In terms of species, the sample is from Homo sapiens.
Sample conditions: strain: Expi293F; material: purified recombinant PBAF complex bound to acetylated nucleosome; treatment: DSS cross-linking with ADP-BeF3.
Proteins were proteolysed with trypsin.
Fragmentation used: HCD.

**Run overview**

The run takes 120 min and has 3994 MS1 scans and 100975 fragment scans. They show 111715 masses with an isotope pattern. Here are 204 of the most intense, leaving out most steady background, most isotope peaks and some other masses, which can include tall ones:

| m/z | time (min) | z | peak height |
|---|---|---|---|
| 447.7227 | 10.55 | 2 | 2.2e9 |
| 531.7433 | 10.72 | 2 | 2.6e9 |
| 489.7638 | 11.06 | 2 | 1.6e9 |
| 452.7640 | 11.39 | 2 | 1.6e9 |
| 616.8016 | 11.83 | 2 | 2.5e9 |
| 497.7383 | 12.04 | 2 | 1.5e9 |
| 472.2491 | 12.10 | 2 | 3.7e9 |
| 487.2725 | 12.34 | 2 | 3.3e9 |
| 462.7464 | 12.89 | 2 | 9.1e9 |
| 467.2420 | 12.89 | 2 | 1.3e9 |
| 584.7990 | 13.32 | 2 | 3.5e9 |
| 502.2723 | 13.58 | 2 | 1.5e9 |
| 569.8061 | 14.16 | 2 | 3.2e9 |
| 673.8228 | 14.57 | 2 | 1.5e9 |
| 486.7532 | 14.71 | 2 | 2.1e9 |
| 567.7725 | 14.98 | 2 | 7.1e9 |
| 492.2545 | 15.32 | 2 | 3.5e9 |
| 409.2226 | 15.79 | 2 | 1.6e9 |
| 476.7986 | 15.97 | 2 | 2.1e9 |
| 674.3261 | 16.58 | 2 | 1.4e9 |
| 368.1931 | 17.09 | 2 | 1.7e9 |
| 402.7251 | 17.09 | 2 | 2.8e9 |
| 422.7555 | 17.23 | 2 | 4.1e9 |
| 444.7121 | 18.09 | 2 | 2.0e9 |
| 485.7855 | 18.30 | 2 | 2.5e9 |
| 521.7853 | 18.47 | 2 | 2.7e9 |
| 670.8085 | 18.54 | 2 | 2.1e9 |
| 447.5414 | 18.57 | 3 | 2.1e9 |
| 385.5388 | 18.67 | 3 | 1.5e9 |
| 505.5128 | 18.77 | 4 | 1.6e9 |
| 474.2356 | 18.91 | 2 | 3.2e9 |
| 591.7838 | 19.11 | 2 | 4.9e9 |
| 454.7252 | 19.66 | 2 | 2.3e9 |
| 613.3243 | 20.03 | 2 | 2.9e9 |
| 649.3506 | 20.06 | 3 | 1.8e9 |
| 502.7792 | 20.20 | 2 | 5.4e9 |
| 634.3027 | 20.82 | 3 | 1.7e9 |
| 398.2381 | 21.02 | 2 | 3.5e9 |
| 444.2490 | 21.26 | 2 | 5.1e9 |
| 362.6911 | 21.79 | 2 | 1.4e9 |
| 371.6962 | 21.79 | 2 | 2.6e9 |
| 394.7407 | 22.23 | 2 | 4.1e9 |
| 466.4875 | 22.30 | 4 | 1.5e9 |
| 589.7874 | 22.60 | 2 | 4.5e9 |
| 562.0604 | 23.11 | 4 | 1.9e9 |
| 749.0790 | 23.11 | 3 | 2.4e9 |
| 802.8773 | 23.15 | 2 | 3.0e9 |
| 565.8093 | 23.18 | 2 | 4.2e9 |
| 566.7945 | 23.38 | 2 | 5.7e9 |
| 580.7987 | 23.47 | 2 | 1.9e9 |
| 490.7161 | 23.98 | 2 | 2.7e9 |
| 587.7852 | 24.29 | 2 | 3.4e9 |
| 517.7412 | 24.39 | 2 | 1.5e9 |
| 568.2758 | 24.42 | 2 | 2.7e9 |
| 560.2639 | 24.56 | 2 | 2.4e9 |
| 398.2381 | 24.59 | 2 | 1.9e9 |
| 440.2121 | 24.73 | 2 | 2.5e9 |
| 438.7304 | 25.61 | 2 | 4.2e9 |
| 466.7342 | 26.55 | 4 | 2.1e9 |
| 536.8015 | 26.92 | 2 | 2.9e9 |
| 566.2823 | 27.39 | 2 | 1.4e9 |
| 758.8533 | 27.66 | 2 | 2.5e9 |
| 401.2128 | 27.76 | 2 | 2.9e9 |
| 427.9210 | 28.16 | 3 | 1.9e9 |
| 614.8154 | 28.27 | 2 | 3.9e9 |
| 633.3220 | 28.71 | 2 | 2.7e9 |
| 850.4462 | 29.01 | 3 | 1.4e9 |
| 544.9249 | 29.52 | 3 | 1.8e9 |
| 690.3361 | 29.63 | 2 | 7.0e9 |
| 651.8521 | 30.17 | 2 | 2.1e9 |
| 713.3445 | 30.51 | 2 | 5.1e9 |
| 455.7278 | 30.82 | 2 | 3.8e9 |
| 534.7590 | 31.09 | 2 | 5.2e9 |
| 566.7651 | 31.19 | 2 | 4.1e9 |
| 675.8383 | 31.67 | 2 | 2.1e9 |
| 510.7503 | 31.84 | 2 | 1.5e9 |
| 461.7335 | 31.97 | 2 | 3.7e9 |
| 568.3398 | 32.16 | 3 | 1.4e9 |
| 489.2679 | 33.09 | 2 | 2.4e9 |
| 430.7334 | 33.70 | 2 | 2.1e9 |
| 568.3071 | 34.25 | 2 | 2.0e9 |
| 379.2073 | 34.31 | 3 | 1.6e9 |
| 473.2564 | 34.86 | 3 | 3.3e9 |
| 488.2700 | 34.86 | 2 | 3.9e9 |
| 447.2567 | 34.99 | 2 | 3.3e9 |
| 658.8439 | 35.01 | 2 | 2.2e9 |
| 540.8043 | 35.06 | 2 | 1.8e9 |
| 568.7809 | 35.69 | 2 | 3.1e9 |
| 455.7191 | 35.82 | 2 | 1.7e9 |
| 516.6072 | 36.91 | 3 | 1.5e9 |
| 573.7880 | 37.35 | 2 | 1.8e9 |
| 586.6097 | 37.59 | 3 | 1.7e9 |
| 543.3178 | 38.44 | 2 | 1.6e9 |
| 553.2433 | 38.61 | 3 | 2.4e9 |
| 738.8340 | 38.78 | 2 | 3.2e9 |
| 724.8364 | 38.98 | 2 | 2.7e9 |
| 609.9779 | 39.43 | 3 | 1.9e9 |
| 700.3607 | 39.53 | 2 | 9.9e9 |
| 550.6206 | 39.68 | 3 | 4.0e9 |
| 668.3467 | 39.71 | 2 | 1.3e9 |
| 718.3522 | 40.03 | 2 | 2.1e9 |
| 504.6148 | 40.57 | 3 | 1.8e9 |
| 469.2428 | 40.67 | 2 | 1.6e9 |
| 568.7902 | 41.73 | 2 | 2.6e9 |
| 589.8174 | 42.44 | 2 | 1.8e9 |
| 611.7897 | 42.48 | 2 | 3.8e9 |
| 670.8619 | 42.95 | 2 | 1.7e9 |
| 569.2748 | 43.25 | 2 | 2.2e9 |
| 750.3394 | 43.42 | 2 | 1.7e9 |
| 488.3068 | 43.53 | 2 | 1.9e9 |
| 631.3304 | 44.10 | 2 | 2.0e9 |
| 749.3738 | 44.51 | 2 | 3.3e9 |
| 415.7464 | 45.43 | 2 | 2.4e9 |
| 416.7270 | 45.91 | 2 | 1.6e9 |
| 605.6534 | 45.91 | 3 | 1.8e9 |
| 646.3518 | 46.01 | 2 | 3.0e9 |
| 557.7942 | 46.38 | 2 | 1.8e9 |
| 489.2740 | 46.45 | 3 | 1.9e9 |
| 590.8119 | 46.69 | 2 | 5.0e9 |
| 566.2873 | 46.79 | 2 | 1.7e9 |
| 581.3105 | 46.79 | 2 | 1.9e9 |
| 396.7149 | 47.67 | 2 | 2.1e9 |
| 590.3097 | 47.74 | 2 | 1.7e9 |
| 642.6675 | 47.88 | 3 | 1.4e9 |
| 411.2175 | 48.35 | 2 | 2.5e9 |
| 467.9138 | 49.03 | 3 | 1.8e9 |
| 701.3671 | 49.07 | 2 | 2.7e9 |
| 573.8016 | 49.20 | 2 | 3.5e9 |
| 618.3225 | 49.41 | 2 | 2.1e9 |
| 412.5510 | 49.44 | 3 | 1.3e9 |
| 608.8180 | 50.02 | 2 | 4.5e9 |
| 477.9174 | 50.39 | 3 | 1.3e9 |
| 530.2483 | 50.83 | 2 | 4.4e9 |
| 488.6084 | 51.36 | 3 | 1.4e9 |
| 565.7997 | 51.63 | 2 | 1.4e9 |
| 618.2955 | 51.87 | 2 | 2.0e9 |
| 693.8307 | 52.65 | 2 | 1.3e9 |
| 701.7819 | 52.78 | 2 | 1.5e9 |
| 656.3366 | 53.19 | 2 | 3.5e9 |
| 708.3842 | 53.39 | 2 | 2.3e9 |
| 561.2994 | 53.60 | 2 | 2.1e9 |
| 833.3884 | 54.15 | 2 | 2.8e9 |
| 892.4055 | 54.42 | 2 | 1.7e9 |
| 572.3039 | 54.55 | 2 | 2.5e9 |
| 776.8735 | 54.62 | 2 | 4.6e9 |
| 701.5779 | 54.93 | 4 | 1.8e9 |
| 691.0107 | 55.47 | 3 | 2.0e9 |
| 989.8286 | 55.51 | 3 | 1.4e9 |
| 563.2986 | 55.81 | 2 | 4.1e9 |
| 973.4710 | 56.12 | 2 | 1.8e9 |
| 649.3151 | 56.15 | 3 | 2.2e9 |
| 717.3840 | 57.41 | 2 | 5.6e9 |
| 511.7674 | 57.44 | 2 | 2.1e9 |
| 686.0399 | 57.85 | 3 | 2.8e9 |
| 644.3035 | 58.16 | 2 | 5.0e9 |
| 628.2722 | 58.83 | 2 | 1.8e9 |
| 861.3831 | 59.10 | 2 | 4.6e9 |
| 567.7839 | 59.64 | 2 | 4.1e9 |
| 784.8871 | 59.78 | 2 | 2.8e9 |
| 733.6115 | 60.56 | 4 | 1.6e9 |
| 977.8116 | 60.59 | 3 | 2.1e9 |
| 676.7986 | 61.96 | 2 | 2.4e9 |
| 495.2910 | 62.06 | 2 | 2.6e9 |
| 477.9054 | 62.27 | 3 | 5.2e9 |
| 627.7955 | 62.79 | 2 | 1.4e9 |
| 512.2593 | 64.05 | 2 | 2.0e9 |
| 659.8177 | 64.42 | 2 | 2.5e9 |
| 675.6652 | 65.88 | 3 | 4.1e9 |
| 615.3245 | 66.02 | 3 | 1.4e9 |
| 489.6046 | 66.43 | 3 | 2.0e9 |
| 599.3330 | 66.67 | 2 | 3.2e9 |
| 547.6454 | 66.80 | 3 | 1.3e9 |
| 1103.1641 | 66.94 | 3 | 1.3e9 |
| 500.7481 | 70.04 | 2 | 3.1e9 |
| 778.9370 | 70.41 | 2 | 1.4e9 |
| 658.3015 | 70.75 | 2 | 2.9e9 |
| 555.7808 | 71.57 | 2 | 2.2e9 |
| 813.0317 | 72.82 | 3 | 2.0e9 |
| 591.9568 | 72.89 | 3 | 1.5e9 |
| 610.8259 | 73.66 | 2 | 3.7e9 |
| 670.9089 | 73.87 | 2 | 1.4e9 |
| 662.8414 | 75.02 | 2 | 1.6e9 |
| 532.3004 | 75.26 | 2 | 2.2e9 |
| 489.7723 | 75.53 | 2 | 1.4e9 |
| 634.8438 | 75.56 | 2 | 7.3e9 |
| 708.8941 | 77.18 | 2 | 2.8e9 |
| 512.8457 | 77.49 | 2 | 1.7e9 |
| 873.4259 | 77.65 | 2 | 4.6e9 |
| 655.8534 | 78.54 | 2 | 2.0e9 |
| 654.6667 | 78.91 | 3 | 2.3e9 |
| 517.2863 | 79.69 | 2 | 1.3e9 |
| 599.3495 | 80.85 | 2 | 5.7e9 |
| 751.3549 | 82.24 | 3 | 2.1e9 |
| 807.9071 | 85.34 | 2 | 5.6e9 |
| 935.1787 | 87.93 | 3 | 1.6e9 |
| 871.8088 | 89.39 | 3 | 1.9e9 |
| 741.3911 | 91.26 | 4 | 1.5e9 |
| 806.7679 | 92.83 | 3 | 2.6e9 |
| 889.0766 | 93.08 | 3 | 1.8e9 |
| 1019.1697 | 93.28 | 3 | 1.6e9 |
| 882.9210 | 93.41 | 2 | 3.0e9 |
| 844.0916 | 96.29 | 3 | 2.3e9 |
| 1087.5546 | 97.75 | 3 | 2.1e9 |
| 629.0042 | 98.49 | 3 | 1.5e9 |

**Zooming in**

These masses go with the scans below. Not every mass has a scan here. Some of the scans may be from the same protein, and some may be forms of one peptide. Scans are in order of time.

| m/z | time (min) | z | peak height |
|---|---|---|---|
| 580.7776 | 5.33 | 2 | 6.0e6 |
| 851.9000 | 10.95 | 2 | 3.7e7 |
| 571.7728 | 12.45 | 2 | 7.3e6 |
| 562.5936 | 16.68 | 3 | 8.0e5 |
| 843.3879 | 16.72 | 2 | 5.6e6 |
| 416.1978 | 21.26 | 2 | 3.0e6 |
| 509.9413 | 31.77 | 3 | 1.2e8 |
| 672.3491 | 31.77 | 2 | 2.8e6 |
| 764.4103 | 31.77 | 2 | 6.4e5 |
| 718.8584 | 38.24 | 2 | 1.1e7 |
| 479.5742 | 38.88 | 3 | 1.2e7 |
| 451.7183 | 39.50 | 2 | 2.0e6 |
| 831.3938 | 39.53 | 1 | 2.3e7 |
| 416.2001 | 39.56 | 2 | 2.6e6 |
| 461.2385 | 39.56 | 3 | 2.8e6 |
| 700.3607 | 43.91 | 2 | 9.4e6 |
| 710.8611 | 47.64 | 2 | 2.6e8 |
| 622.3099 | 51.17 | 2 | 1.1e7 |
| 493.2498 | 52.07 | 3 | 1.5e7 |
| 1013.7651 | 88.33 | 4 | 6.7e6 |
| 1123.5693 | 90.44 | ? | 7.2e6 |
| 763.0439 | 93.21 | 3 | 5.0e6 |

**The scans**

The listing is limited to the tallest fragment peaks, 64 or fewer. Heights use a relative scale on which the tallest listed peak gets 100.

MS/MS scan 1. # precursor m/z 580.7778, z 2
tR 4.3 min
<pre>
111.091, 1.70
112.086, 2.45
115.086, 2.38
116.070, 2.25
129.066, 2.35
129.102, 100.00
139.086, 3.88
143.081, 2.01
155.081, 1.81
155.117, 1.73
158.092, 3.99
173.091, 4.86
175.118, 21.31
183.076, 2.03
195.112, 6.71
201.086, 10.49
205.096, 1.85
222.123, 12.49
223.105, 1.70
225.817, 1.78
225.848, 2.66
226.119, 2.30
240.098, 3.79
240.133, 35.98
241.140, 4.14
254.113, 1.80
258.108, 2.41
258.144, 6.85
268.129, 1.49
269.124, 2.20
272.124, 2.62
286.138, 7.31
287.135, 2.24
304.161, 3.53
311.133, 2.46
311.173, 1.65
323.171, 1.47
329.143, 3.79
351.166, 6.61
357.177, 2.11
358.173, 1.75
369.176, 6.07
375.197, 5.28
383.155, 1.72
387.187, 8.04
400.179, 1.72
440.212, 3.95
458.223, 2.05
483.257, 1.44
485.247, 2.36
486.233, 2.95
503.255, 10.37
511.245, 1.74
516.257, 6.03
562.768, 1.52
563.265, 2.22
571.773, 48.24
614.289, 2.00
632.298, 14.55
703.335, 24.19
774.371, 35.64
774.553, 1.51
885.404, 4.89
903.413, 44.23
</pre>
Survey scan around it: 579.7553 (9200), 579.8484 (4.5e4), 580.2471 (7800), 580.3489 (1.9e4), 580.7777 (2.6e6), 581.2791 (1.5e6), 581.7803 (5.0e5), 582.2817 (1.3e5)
Fragment matches: 175.118: y1, 304.161: y2, 375.197: y3, 503.255: y4, 632.298: y5, 703.335: y6, 774.371: y7, 903.413: y8, 516.257: y9(2+), 258.144: b2, 387.187: b3, 458.223: b4, 158.092: y1-NH3, 287.135: y2-NH3, 358.173: y3-NH3, 485.247: y4-H2O, 486.233: y4-NH3, 614.289: y5-H2O, 885.404: y8-H2O, 240.133: b2-H2O, 369.176: b3-H2O, 440.212: b4-H2O, 511.245: b5-H2O, 571.773: parent-H2O(2+), 115.086: int. AA-CO, 143.081: int. AA, 173.091: int. EA-CO, 183.076: int. EA-H2O, 201.086: int. EA, 240.098: int. EQ-H2O, 254.113: int. EAA-H2O, 258.108: int. EQ, 272.124: int. EAA, 311.133: int. AEQ-H2O, 329.143: int. AEQ, 400.179: int. AAEQ, 112.086: imm(R-NH3)
Top candidate: EKEAAEQAER - 99%

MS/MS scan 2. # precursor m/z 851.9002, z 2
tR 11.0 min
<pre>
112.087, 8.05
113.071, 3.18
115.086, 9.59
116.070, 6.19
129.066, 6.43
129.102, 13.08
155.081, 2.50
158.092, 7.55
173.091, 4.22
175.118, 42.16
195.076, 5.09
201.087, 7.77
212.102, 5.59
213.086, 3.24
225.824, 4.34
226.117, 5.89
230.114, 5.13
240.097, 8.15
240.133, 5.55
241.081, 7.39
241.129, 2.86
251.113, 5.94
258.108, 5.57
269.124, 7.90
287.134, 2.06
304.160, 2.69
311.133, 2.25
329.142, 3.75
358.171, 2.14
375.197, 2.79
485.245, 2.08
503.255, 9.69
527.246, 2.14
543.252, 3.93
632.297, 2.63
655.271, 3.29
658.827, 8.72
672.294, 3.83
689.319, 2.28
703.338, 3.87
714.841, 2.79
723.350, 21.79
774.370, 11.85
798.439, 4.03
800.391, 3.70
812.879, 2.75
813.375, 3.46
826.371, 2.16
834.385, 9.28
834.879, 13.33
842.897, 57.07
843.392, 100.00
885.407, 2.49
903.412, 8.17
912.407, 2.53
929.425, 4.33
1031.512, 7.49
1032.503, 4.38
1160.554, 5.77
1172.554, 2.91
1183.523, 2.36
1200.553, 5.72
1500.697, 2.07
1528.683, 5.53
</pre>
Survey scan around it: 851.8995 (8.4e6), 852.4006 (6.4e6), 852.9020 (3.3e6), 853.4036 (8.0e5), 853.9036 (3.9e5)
Relative to scan 1, this peptide measures about 542.24 Da heavier. Recurring here: that scan's y1, y2, y3, y4, y5, y6, y7 and y8. Shifted by that mass: that scan's b2 to 800.391 (b6 here), b3 to 929.425 (b7 here).
Fragment matches: 175.118: y1, 304.160: y2, 375.197: y3, 503.255: y4, 632.297: y5, 703.338: y6, 774.370: y7, 903.412: y8, 1031.512: y9, 1160.554: y10, 658.827: y11(2+), 723.350: y12(2+), 258.108: b2, 543.252: b4, 672.294: b5, 800.391: b6, 929.425: b7, 1200.553: b10, 1528.683: b13, 158.092: y1-NH3, 287.134: y2-NH3, 358.171: y3-NH3, 485.245: y4-H2O, 885.407: y8-H2O, 714.841: y12-NH3(2+), 240.097: b2-H2O, 241.081: b2-NH3, 655.271: b5-NH3, 912.407: b7-NH3, 527.246: b9-H2O(2+), 1183.523: b10-NH3, 230.114: a2, 1172.554: a10, 1500.697: a13, 842.897: parent-H2O(2+), 843.392: parent-NH3(2+), 173.091: int. EA-CO, 201.087: int. EA, 311.133: int. AEQ-H2O, 329.142: int. AEQ, 112.087: imm(R-NH3)
Top candidate: QEEREKEAAEQAER - 99%

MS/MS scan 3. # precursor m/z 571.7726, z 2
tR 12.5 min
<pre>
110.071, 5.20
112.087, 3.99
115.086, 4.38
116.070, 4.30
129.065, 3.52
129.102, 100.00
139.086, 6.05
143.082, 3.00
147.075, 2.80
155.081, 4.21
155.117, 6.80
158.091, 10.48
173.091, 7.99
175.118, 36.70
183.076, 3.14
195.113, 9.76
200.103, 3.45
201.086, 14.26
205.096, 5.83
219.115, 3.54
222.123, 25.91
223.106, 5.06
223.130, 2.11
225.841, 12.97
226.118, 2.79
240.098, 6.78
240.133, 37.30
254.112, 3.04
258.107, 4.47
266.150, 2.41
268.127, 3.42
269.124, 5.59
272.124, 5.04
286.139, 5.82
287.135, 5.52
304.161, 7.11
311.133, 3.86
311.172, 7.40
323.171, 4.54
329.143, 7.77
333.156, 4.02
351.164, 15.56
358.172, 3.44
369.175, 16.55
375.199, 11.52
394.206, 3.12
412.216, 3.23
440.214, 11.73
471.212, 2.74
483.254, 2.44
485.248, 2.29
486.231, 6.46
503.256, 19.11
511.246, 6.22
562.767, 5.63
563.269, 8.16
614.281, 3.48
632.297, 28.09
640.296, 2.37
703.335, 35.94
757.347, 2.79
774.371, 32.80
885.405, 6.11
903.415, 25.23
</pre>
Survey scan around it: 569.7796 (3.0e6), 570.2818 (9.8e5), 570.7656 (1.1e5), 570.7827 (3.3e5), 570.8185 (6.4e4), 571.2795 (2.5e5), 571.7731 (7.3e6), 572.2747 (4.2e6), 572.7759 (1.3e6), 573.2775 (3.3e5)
Compared with scan 1, this peptide measures about 18.01 Da lighter. Shared peaks include scan 1's y1, y2, y3, y4, y5, y6, y7 and y8. Moved by the same mass: that scan's b2 to 240.133, b3 to 369.175, b4 to 440.214.
Fragment matches: 175.118: y1, 304.161: y2, 375.199: y3, 503.256: y4, 632.297: y5, 703.335: y6, 774.371: y7, 903.415: y8, 240.133: b2, 369.175: b3, 440.214: b4, 511.246: b5, 640.296: b6, 158.091: y1-NH3, 287.135: y2-NH3, 358.172: y3-NH3, 485.248: y4-H2O, 486.231: y4-NH3, 614.281: y5-H2O, 757.347: y7-NH3, 885.405: y8-H2O, 222.123: b2-H2O, 223.106: b2-NH3, 351.164: b3-H2O, 412.216: a4, 483.254: a5, 562.767: parent-H2O(2+), 115.086: int. AA-CO, 143.082: int. AA, 173.091: int. EA-CO, 183.076: int. EA-H2O, 200.103: int. QA, 201.086: int. EA, 240.098: int. EQ-H2O, 254.112: int. EAA-H2O, 258.107: int. EQ, 272.124: int. EAA, 311.133: int. AEQ-H2O, 329.143: int. AEQ, 112.087: imm(R-NH3)
Top candidate: [-18.0106]-EKEAAEQAER - 75%

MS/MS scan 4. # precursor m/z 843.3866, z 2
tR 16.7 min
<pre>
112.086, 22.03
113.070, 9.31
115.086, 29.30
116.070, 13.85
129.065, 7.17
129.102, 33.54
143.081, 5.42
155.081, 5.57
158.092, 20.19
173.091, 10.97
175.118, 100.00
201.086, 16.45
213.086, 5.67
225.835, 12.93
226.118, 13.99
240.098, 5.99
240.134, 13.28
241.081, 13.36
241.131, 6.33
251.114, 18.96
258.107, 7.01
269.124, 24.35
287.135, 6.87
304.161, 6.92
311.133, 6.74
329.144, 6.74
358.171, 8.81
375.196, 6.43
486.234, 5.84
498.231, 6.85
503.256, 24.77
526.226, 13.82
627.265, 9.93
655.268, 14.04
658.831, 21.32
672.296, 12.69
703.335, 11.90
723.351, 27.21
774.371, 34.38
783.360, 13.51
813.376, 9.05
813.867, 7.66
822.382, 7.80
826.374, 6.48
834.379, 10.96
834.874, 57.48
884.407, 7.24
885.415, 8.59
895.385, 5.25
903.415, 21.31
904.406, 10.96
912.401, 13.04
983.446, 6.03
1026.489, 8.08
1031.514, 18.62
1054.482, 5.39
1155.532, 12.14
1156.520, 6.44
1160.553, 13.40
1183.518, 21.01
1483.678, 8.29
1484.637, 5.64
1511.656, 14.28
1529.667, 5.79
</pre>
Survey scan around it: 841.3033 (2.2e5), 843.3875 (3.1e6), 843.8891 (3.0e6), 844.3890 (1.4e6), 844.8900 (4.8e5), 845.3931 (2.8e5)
Compared with scan 2, this peptide measures about 17.03 Da lighter. The peaks in common include scan 2's y4, y6, y7, y8, y9, y10, y11(2+) and y12(2+). Shifted by that mass: scan 2's b2 to 241.081, b4 to 526.226, b5 to 655.268, b6 to 783.360, b7 to 912.401.
Fragment matches: 175.118: y1, 304.161: y2, 375.196: y3, 503.256: y4, 703.335: y6, 774.371: y7, 903.415: y8, 1031.514: y9, 1160.553: y10, 658.831: y11(2+), 723.351: y12(2+), 241.081: b2, 526.226: b4, 655.268: b5, 783.360: b6, 912.401: b7, 983.446: b8, 1054.482: b9, 1183.518: b10, 1511.656: b13, 158.092: y1-NH3, 287.135: y2-NH3, 358.171: y3-NH3, 486.234: y4-NH3, 895.385: b7-NH3, 213.086: a2, 498.231: a4, 884.407: a7, 1026.489: a9, 1155.532: a10, 834.379: parent-H2O(2+), 834.874: parent-NH3(2+), 115.086: int. AA-CO, 143.081: int. AA, 173.091: int. EA-CO, 201.086: int. EA, 240.098: int. EQ-H2O, 258.107: int. EQ, 311.133: int. AEQ-H2O, 329.144: int. AEQ, 112.086: imm(R-NH3)
Top candidate: [-17.0265]-QEEREKEAAEQAER - 99%

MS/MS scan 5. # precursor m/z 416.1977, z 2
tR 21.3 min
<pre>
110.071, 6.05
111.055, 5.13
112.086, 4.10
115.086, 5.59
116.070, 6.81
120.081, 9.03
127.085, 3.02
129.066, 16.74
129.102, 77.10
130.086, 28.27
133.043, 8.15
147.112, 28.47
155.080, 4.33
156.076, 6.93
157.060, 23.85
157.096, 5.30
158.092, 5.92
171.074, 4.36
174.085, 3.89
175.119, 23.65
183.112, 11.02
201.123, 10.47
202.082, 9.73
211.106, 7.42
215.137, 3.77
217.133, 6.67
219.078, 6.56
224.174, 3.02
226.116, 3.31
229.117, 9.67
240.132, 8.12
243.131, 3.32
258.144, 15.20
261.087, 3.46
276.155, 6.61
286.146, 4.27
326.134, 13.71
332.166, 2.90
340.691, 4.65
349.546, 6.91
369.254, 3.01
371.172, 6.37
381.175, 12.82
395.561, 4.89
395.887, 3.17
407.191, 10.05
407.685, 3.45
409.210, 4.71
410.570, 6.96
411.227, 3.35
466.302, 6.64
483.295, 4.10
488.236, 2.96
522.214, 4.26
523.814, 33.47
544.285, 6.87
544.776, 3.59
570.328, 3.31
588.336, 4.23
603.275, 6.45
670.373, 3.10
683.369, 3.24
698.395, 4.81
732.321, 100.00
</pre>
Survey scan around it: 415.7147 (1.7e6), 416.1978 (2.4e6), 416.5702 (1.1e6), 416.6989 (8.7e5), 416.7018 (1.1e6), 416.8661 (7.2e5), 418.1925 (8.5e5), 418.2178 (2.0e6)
Fragment matches: 147.112: y1, 276.155: y2, 407.191: y3, 603.275: y5, 732.321: y6, 229.117: b2, 129.102: y1-H2O, 130.086: y1-NH3, 258.144: y2-H2O, 211.106: b2-H2O, 201.123: a2, 407.685: parent-NH3(2+), 326.134: int. EVD[-18.0106]
Top candidate: VEVD[-18.0106]MEK - 55%; or VE[-18.0106]VDMEK - 15%

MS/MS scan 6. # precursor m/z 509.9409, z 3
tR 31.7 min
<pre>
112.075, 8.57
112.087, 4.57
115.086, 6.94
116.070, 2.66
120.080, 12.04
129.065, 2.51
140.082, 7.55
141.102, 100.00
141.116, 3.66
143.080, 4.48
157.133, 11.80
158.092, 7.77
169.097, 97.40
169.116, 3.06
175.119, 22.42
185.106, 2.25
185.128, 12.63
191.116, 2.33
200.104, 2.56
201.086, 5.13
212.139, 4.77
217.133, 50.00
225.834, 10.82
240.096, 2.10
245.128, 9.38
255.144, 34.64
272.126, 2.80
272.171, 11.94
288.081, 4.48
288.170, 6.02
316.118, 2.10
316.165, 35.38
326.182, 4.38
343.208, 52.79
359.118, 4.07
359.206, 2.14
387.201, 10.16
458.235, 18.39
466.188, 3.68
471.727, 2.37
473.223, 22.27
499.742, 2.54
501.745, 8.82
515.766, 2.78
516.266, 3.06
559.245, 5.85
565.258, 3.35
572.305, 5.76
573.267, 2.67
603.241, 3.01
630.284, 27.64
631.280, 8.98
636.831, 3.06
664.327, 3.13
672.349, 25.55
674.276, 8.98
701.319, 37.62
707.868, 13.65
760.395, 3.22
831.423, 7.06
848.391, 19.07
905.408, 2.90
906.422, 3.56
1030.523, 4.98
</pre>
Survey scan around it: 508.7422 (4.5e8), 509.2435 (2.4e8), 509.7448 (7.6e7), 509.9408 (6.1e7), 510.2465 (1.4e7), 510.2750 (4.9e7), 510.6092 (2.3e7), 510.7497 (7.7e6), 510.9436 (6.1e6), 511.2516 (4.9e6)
Fragment matches: 760.395: y6, 831.423: y7, 1030.523: y9, 515.766: y9(2+), 572.305: y10(2+), 636.831: y11(2+), 672.349: y12(2+), 707.868: y13(2+), 185.128: b2, 471.727: y8-NH3(2+), 157.133: a2, 112.087: imm(R-NH3), 516.266: y9(2+) 13C
Top candidate: IAAEIAQAEEQARK - 90%

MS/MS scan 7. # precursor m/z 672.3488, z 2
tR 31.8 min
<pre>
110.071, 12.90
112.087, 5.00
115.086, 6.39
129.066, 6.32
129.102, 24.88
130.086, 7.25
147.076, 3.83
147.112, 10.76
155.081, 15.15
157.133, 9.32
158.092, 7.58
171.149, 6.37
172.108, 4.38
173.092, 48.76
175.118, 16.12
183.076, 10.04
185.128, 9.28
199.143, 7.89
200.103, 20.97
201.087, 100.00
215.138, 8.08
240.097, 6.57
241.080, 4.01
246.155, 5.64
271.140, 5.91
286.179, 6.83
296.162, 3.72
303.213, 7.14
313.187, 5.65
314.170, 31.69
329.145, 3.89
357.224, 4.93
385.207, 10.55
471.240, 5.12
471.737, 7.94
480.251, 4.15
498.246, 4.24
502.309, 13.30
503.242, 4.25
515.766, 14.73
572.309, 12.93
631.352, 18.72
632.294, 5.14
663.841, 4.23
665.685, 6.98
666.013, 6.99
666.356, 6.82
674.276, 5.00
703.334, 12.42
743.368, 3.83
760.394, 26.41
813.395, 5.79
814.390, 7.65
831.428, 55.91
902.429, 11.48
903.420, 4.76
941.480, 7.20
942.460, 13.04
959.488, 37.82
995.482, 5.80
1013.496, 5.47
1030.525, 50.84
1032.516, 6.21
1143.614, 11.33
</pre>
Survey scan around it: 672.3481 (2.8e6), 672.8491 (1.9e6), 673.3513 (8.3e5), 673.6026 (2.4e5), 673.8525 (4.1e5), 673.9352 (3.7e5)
Relative to scan 6, this peptide measures about 184.12 Da lighter. The two peak together, so the shorter may have broken off the longer in the ion source. Shared peaks include scan 6's y6, y7, y9, y9(2+) and y10(2+).
Fragment matches: 147.112: y1, 303.213: y2, 502.309: y4, 631.352: y5, 760.394: y6, 831.428: y7, 959.488: y8, 480.251: y8(2+), 1030.525: y9, 515.766: y9(2+), 1143.614: y10, 572.309: y10(2+), 201.087: b2, 314.170: b3, 385.207: b4, 129.102: y1-H2O, 130.086: y1-NH3, 357.224: y3-NH3, 743.368: y6-NH3, 941.480: y8-H2O, 942.460: y8-NH3, 471.240: y8-H2O(2+), 471.737: y8-NH3(2+), 1013.496: y9-NH3, 183.076: b2-H2O, 296.162: b3-H2O, 173.092: a2, 663.841: parent-NH3(2+), 157.133: int. IA-CO, 172.108: int. AQ-CO, 185.128: int. IA, 200.103: int. AQ, 271.140: int. AQA, 313.187: int. IAQ, 329.145: int. QAE, 112.087: imm(R-NH3)
Top candidate: AEIAQAEEQARK - 99%

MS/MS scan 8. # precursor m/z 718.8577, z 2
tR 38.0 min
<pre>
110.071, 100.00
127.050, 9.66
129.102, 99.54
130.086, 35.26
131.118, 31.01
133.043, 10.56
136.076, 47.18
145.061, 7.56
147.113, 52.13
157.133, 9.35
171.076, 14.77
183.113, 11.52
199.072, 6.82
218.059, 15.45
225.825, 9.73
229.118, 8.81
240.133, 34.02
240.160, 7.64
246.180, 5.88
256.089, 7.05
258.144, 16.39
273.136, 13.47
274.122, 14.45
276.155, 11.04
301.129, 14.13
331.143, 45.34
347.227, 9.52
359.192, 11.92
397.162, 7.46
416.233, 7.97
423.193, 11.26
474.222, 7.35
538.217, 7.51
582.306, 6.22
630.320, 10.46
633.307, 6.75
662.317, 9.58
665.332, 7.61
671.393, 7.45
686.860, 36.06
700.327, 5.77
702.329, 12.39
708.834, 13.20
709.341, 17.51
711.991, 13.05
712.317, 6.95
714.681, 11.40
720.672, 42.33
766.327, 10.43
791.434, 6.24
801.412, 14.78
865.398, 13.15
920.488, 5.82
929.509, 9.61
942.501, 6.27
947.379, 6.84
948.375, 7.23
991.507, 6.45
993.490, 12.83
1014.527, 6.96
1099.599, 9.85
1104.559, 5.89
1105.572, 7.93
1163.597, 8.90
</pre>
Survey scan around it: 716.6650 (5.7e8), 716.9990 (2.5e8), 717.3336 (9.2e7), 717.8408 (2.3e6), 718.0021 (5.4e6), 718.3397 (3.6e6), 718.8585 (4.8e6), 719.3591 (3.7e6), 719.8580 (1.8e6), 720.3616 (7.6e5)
Fragment matches: 147.113: y1, 276.155: y2, 423.193: y3, 538.217: y4, 766.327: y6, 865.398: y7, 993.490: y8, 1163.597: y10, 582.306: y10(2+), 662.317: y11(2+), 274.122: b2, 331.143: b3, 671.393: b6, 1014.527: b9, 129.102: y1-H2O, 130.086: y1-NH3, 258.144: y2-H2O, 359.192: y3-CH4SO, 474.222: y4-CH4SO, 702.329: y6-CH4SO, 1099.599: y10-CH4SO, 630.320: y11-CH4SO(2+), 686.860: parent-CH4SO(2+), 133.043: imm(C(cam))
Top candidate: LC[+57.0215]GLKVEVDM[+15.9949]EK - 99%

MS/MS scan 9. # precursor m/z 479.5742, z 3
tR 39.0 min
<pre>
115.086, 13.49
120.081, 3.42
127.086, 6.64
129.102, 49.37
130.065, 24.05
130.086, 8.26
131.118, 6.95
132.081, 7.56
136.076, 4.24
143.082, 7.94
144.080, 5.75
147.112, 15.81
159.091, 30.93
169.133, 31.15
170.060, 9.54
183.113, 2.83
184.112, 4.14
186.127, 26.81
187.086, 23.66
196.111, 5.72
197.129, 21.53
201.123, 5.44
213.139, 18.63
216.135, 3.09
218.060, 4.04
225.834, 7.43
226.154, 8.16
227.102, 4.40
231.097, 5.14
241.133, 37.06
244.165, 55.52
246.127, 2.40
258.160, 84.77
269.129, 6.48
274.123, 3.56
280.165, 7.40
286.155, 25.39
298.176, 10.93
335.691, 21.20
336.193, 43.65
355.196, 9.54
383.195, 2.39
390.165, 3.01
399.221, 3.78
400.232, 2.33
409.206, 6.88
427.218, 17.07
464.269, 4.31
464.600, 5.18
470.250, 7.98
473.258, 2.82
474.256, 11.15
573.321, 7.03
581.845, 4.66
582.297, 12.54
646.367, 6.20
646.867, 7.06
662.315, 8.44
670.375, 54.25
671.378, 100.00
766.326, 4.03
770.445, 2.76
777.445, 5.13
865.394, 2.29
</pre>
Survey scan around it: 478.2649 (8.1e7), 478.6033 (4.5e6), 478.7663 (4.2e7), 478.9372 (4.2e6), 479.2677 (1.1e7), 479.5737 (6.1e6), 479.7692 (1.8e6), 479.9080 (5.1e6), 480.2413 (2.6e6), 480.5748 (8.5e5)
Same neutral mass as scan 8, at another charge. Recurring here: that scan's b2, b6, y1, y6, y7, y10(2+) and y11(2+).
Fragment matches: 147.112: y1, 766.326: y6, 865.394: y7, 582.297: y10(2+), 662.315: y11(2+), 274.123: b2, 671.378: b6, 336.193: b6(2+), 129.102: y1-H2O, 130.086: y1-NH3, 246.127: a2
Top candidate: LC[+57.0215]GLKVEVDM[+15.9949]EK - 90%

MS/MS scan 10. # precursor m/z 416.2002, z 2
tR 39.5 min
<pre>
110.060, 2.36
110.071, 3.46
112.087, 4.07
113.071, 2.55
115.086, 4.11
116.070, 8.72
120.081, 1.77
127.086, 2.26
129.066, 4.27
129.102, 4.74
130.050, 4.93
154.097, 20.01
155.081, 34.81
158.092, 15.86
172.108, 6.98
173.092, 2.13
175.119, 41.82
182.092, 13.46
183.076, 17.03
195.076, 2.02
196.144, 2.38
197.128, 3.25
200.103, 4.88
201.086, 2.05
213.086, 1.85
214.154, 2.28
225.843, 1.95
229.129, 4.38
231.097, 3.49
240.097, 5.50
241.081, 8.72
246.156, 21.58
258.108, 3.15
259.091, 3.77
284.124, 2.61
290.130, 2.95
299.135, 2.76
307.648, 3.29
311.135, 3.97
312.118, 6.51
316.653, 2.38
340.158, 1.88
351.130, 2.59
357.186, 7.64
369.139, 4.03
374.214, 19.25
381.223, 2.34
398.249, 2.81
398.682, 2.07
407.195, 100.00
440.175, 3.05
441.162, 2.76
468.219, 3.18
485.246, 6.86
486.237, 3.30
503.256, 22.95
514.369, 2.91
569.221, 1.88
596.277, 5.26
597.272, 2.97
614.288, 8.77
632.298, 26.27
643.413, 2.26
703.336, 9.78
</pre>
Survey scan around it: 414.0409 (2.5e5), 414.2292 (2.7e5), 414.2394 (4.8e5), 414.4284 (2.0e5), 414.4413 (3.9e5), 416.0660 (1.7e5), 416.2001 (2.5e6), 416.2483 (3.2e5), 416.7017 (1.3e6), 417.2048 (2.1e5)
Fragment matches: 175.119: y1, 246.156: y2, 374.214: y3, 503.256: y4, 632.298: y5, 316.653: y5(2+), 703.336: y6, 200.103: b2, 158.092: y1-NH3, 229.129: y2-NH3, 357.186: y3-NH3, 485.246: y4-H2O, 614.288: y5-H2O, 307.648: y5-H2O(2+), 182.092: b2-H2O, 183.076: b2-NH3, 311.135: b3-H2O, 312.118: b3-NH3, 440.175: b4-H2O, 441.162: b4-NH3, 569.221: b5-NH3, 172.108: a2, 407.195: parent-H2O(2+), 173.092: int. AE-CO, 201.086: int. AE, 231.097: int. EE-CO, 240.097: int. EQ-H2O, 241.081: int. EE-H2O, 258.108: int. EQ, 259.091: int. EE, 112.087: imm(R-NH3)
Top candidate: QAEEQAR - 99%

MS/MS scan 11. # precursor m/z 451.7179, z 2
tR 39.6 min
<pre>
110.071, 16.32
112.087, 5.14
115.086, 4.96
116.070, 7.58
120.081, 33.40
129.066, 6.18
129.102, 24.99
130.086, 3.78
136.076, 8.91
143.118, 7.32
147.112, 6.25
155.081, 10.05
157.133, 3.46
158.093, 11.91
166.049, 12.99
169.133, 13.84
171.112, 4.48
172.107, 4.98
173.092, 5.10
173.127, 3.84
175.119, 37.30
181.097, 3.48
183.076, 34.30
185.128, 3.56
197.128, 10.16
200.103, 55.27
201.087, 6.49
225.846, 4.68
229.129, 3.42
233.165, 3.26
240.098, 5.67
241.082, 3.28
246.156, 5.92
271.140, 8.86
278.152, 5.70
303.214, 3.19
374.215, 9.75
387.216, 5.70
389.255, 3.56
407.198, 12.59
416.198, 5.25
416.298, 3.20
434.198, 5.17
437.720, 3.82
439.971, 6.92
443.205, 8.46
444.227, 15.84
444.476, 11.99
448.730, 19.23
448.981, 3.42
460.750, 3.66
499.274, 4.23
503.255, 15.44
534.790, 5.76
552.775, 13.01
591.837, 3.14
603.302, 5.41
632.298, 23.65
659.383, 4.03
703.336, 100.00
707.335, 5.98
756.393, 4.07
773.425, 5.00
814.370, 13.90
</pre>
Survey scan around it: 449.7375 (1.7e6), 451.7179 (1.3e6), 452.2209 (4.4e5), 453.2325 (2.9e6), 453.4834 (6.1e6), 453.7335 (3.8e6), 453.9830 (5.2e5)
Against scan 10, this peptide measures about 71.04 Da heavier. Recurring here: scan 10's y1, y2, y3, y4, y5 and y6. Shifted by that mass: that scan's b2 to 271.140 (b3 here).
Fragment matches: 175.119: y1, 246.156: y2, 374.215: y3, 503.255: y4, 632.298: y5, 703.336: y6, 416.198: y7(2+), 200.103: b2, 271.140: b3, 158.093: y1-NH3, 229.129: y2-NH3, 814.370: y7-NH3, 407.198: y7-H2O(2+), 183.076: b2-NH3, 172.107: a2, 443.205: parent-NH3(2+), 173.092: int. AE-CO, 201.087: int. AE, 112.087: imm(R-NH3)
Top candidate: AQAEEQAR - 99%

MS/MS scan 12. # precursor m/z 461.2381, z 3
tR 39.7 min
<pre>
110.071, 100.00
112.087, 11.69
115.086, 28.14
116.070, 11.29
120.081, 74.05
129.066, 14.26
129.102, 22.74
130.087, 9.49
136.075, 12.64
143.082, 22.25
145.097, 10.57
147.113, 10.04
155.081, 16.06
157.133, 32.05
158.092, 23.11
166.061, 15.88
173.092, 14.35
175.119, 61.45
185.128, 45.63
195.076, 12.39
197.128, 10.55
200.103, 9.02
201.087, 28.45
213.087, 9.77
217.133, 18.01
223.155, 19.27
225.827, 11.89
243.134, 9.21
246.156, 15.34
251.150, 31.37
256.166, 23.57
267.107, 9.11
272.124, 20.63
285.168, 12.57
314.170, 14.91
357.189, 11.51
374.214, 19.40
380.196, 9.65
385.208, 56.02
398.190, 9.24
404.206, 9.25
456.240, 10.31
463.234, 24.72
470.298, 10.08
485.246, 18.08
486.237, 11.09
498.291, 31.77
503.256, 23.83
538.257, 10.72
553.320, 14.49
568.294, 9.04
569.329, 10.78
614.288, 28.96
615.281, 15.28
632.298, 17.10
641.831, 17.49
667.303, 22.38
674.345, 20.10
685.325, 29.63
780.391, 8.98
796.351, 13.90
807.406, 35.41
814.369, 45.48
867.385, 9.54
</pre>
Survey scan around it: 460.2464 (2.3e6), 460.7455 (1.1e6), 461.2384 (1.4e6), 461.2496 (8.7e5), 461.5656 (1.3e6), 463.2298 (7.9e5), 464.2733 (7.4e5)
Relative to scan 6, the neutral mass is about 146.11 Da lighter. Shared peaks include scan 6's b2. Shifted by that mass: scan 6's y6 to 614.288 (y5 here), y7 to 685.325 (y6 here).
Fragment matches: 175.119: y1, 246.156: y2, 374.214: y3, 503.256: y4, 614.288: y5, 685.325: y6, 185.128: b2, 256.166: b3, 385.208: b4, 498.291: b5, 569.329: b6, 158.092: y1-NH3, 357.189: y3-NH3, 485.246: y4-H2O, 796.351: y7-NH3, 398.190: y7-H2O(2+), 157.133: a2, 470.298: a5, 272.124: int. AAE, 314.170: int. AEI, 112.087: imm(R-NH3)
Top candidate: IAAEIAQAE[-18.0106]EQAR - 70%; or IAAEIAQAEE[-18.0106]QAR - 5%

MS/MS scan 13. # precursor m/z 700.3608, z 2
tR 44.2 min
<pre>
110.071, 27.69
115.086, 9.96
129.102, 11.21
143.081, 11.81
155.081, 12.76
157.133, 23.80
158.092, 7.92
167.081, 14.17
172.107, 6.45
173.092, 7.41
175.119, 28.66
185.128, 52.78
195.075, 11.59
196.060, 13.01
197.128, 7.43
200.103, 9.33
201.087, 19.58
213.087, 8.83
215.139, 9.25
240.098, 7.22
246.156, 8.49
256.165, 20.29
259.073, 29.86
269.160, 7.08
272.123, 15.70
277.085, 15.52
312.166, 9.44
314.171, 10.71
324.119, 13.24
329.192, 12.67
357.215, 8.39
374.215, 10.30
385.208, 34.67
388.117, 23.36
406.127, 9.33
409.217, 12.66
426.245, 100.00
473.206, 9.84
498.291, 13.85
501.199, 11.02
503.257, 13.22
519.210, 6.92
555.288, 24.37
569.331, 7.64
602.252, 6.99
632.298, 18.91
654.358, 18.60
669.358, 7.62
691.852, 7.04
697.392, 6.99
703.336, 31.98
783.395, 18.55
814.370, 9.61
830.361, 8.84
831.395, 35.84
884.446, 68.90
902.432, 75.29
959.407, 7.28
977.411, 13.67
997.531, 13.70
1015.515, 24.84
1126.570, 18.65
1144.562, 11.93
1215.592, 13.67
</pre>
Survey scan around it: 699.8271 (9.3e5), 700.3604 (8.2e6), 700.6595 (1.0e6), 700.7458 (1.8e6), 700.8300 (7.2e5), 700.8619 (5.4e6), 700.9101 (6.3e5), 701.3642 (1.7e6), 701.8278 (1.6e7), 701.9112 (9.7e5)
Relative to scan 6, this peptide measures about 128.09 Da lighter. Recurring here: that scan's b2. Moved by the same mass: that scan's y6 to 632.298 (y5 here), y7 to 703.336 (y6 here), y9 to 902.432 (y8 here).
Fragment matches: 175.119: y1, 246.156: y2, 374.215: y3, 503.257: y4, 632.298: y5, 703.336: y6, 831.395: y7, 902.432: y8, 1015.515: y9, 1144.562: y10, 1215.592: y11, 185.128: b2, 256.165: b3, 385.208: b4, 498.291: b5, 569.331: b6, 697.392: b7, 158.092: y1-NH3, 814.370: y7-NH3, 157.133: a2, 357.215: a4, 691.852: parent-NH3(2+), 115.086: int. AA-CO, 143.081: int. AA, 172.107: int. AQ-CO, 173.092: int. AE-CO, 200.103: int. AQ, 201.087: int. AE, 272.123: int. AAE, 314.171: int. AEI
Top candidate: IAAEIAQAEEQAR - 99%

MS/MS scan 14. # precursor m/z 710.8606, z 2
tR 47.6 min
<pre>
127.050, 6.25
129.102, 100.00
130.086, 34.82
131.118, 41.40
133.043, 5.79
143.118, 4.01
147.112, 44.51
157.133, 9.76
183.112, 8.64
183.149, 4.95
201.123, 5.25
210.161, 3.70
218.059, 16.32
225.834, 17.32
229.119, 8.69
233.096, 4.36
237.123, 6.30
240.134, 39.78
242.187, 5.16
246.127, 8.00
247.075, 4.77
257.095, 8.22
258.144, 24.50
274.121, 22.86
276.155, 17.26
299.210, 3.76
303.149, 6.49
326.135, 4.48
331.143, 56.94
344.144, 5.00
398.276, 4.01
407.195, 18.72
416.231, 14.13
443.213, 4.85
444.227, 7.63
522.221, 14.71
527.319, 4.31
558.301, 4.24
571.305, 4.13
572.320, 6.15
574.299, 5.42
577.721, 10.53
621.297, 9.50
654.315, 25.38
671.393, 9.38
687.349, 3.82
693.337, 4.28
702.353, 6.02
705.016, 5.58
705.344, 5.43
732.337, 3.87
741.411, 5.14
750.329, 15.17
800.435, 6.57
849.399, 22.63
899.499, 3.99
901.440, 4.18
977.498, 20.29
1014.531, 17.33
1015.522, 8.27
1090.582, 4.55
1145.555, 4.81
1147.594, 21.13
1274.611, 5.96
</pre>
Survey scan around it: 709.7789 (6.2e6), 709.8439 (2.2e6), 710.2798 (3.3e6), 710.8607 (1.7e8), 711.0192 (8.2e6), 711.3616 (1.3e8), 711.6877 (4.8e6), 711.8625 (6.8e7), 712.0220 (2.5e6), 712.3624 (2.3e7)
Relative to scan 9, this peptide measures about 15.99 Da lighter. Recurring here: that scan's b2, b6 and y1. Shifted by that mass, divided by the ion's charge: that scan's y6 to 750.329, y7 to 849.399, y10(2+) to 574.299, y11(2+) to 654.315.
Fragment matches: 147.112: y1, 276.155: y2, 407.195: y3, 522.221: y4, 621.297: y5, 750.329: y6, 849.399: y7, 977.498: y8, 1090.582: y9, 1147.594: y10, 574.299: y10(2+), 654.315: y11(2+), 274.121: b2, 331.143: b3, 444.227: b4, 572.320: b5, 671.393: b6, 800.435: b7, 899.499: b8, 1014.531: b9, 1145.555: b10, 1274.611: b11, 129.102: y1-H2O, 130.086: y1-NH3, 258.144: y2-H2O, 246.127: a2, 303.149: a3, 416.231: a4, 702.353: parent-NH3(2+), 201.123: int. VE-CO, 218.059: int. C[+57.0215]G, 229.119: int. VE, 242.187: int. LK, 247.075: int. DM, 299.210: int. GLK, 326.135: int. EVD-H2O, 344.144: int. EVD, 398.276: int. GLKV, 443.213: int. VEVD, 133.043: imm(C(cam))
Top candidate: LC[+57.0215]GLKVEVDMEK - 99%

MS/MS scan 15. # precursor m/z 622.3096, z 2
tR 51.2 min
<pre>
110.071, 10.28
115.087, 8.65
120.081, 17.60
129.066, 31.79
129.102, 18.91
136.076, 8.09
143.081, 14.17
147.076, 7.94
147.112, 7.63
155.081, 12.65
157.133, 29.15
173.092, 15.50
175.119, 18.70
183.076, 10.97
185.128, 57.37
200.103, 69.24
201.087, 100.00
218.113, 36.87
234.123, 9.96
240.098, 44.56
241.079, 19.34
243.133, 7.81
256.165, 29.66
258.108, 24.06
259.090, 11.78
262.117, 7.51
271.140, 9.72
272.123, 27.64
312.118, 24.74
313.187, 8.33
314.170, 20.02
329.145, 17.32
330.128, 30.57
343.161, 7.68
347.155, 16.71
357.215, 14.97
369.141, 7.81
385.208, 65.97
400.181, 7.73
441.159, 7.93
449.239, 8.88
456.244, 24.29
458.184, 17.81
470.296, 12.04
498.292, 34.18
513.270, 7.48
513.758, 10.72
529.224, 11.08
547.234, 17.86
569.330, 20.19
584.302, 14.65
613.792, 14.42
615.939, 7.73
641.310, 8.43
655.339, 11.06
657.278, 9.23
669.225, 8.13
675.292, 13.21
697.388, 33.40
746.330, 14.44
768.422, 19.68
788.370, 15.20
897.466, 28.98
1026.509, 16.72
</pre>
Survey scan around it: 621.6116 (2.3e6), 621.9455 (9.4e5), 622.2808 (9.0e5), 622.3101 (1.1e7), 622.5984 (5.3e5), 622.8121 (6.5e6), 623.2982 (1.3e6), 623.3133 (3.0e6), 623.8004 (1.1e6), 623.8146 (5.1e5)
Relative to scan 13, this peptide measures about 156.10 Da lighter. Recurring here: that scan's b2, b3, b4, b5, b6 and b7. Shifted by that mass: that scan's y3 to 218.113 (y2 here), y4 to 347.155 (y3 here), y6 to 547.234 (y5 here), y7 to 675.292 (y6 here), y8 to 746.330 (y7 here).
Fragment matches: 218.113: y2, 347.155: y3, 547.234: y5, 675.292: y6, 746.330: y7, 185.128: b2, 256.165: b3, 385.208: b4, 498.292: b5, 569.330: b6, 697.388: b7, 768.422: b8, 897.466: b9, 1026.509: b10, 200.103: y2-H2O, 201.087: y2-NH3, 329.145: y3-H2O, 330.128: y3-NH3, 458.184: y4-H2O, 529.224: y5-H2O, 657.278: y6-H2O, 157.133: a2, 357.215: a4, 470.296: a5, 613.792: parent-NH3(2+), 115.087: int. AA-CO, 143.081: int. AA, 240.098: int. EQ-H2O, 241.079: int. EE-H2O, 243.133: int. EI, 258.108: int. EQ, 259.090: int. EE, 271.140: int. AQA, 272.123: int. AAE, 313.187: int. IAQ, 314.170: int. AEI, 400.181: int. AQAE
Top candidate: IAAEIAQAEEQA - 99%

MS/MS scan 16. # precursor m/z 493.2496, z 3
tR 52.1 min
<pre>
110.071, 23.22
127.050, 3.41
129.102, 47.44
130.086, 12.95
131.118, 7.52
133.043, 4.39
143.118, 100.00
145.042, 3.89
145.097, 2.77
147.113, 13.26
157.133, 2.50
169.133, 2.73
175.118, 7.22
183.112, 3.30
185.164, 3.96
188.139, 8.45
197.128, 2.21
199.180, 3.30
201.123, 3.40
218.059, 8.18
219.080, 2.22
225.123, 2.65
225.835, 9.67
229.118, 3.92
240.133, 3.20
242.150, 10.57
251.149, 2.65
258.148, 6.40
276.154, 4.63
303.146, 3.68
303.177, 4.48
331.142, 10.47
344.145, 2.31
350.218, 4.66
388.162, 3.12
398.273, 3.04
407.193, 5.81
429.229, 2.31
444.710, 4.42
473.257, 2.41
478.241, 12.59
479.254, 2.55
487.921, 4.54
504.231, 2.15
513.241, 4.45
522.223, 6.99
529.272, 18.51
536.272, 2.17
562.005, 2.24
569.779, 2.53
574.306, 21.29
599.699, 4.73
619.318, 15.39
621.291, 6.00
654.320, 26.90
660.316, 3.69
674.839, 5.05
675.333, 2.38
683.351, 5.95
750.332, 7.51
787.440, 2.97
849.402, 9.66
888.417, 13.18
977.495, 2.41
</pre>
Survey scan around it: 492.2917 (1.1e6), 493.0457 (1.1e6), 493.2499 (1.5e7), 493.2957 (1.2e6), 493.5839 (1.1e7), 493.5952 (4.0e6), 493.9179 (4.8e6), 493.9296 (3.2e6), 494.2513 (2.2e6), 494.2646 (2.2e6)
Relative to scan 14, this peptide measures about 57.02 Da heavier. The peaks in common include that scan's y3, y4, y5, y6, y7, y8, y10(2+) and y11(2+). Shifted by that mass: that scan's b2 to 331.142, b3 to 388.162.
Fragment matches: 147.113: y1, 276.154: y2, 407.193: y3, 522.223: y4, 621.291: y5, 750.332: y6, 849.402: y7, 977.495: y8, 574.306: y10(2+), 654.320: y11(2+), 331.142: b2, 388.162: b3, 429.229: b7(2+), 536.272: b9(2+), 129.102: y1-H2O, 130.086: y1-NH3, 258.148: y2-H2O, 143.118: a1, 303.146: a2, 201.123: int. VE-CO, 218.059: int. C[+57.0215]G, 229.118: int. VE, 344.145: int. EVD, 398.273: int. GLKV, 133.043: imm(C(cam))
Top candidate: [+57.0215]-LC[+57.0215]GLKVEVDMEK - 85%

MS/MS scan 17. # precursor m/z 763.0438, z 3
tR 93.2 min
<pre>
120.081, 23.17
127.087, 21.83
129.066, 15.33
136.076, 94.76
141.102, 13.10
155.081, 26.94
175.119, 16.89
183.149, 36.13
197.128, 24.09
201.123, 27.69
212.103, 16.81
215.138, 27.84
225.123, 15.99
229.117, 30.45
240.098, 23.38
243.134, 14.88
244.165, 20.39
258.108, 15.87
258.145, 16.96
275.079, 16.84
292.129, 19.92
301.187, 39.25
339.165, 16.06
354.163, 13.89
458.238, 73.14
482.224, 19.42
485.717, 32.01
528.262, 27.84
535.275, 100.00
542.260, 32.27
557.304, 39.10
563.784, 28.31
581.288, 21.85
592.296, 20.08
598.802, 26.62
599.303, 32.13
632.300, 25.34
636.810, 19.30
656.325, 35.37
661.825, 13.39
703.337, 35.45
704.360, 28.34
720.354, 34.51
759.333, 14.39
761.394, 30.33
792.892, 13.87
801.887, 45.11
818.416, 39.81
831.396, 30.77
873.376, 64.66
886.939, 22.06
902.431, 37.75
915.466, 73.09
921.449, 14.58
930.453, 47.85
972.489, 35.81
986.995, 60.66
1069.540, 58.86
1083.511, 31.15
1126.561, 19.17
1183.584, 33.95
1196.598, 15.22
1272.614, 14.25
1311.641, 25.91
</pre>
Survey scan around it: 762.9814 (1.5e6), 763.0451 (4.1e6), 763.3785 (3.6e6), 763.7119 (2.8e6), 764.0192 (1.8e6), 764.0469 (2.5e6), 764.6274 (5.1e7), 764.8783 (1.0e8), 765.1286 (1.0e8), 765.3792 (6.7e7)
Fragment matches: 175.119: y1, 632.300: y5, 703.337: y6, 831.396: y7, 902.431: y8, 229.117: b2, 1272.614: b11, 636.810: b11(2+), 528.262: b9-NH3(2+), 720.354: b13-NH3(2+), 201.123: a2
Top candidate: VEVDMEK[+57.0215]IAAEIAQAEEQAR - 20%; or VEVDM[+57.0215]EKIAAEIAQAEEQAR - 5%; or VEVD[+57.0215]MEKIAAEIAQAEEQAR - 5%

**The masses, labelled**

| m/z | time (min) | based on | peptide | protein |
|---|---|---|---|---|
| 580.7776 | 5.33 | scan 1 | EKEAAEQAER | SMARCE1 |
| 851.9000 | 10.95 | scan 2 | QEEREKEAAEQAER | SMARCE1 |
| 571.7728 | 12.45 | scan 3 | [-18.0106]-EKEAAEQAER (uncertain) | SMARCE1, if the peptide is right |
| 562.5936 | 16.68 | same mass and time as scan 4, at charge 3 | [-17.0265]-QEEREKEAAEQAER | SMARCE1 |
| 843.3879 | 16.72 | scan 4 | [-17.0265]-QEEREKEAAEQAER | SMARCE1 |
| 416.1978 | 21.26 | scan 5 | VEVD[-18.0106]MEK (uncertain) | SMARCE1 (or a close relative), if the peptide is right |
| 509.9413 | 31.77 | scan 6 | IAAEIAQAEEQARK | SMARCE1 |
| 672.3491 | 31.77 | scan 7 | AEIAQAEEQARK | SMARCE1 |
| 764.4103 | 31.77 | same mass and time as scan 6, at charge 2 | IAAEIAQAEEQARK | SMARCE1 |
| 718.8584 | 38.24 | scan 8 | LC[+57.0215]GLKVEVDM[+15.9949]EK | SMARCE1 |
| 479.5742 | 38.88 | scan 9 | LC[+57.0215]GLKVEVDM[+15.9949]EK | SMARCE1 |
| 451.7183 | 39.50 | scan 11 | AQAEEQAR | SMARCE1 |
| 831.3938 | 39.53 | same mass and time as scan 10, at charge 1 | QAEEQAR | SMARCE1 (or a close relative) |
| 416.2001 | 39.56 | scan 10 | QAEEQAR | SMARCE1 (or a close relative) |
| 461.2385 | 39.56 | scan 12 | IAAEIAQAE[-18.0106]EQAR (uncertain) | SMARCE1, if the peptide is right |
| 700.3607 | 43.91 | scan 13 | IAAEIAQAEEQAR | SMARCE1 |
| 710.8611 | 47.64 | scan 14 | LC[+57.0215]GLKVEVDMEK | SMARCE1 |
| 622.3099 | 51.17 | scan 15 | IAAEIAQAEEQA | SMARCE1 |
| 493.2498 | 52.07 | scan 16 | [+57.0215]-LC[+57.0215]GLKVEVDMEK | SMARCE1 |
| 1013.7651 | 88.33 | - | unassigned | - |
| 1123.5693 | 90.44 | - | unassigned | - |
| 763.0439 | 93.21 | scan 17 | VEVDMEK[+57.0215]IAAEIAQAEEQAR (only a guess) | SMARCE1, if the peptide is right |

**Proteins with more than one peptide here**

- Scans 1, 2, 4, 6, 7, 8, 9, 10, 11, 13, 14, 15 and 16: 9 peptides of SWI/SNF-related matrix-associated actin-dependent regulator of chromatin subfamily E member 1 (SMARCE1, Q969G3). These scans cover residues 273-298 and 300-313 of its 411 residues. 1 of the peptides could also come from a close relative. Scans 3, 5, 12 and 17 may belong here too.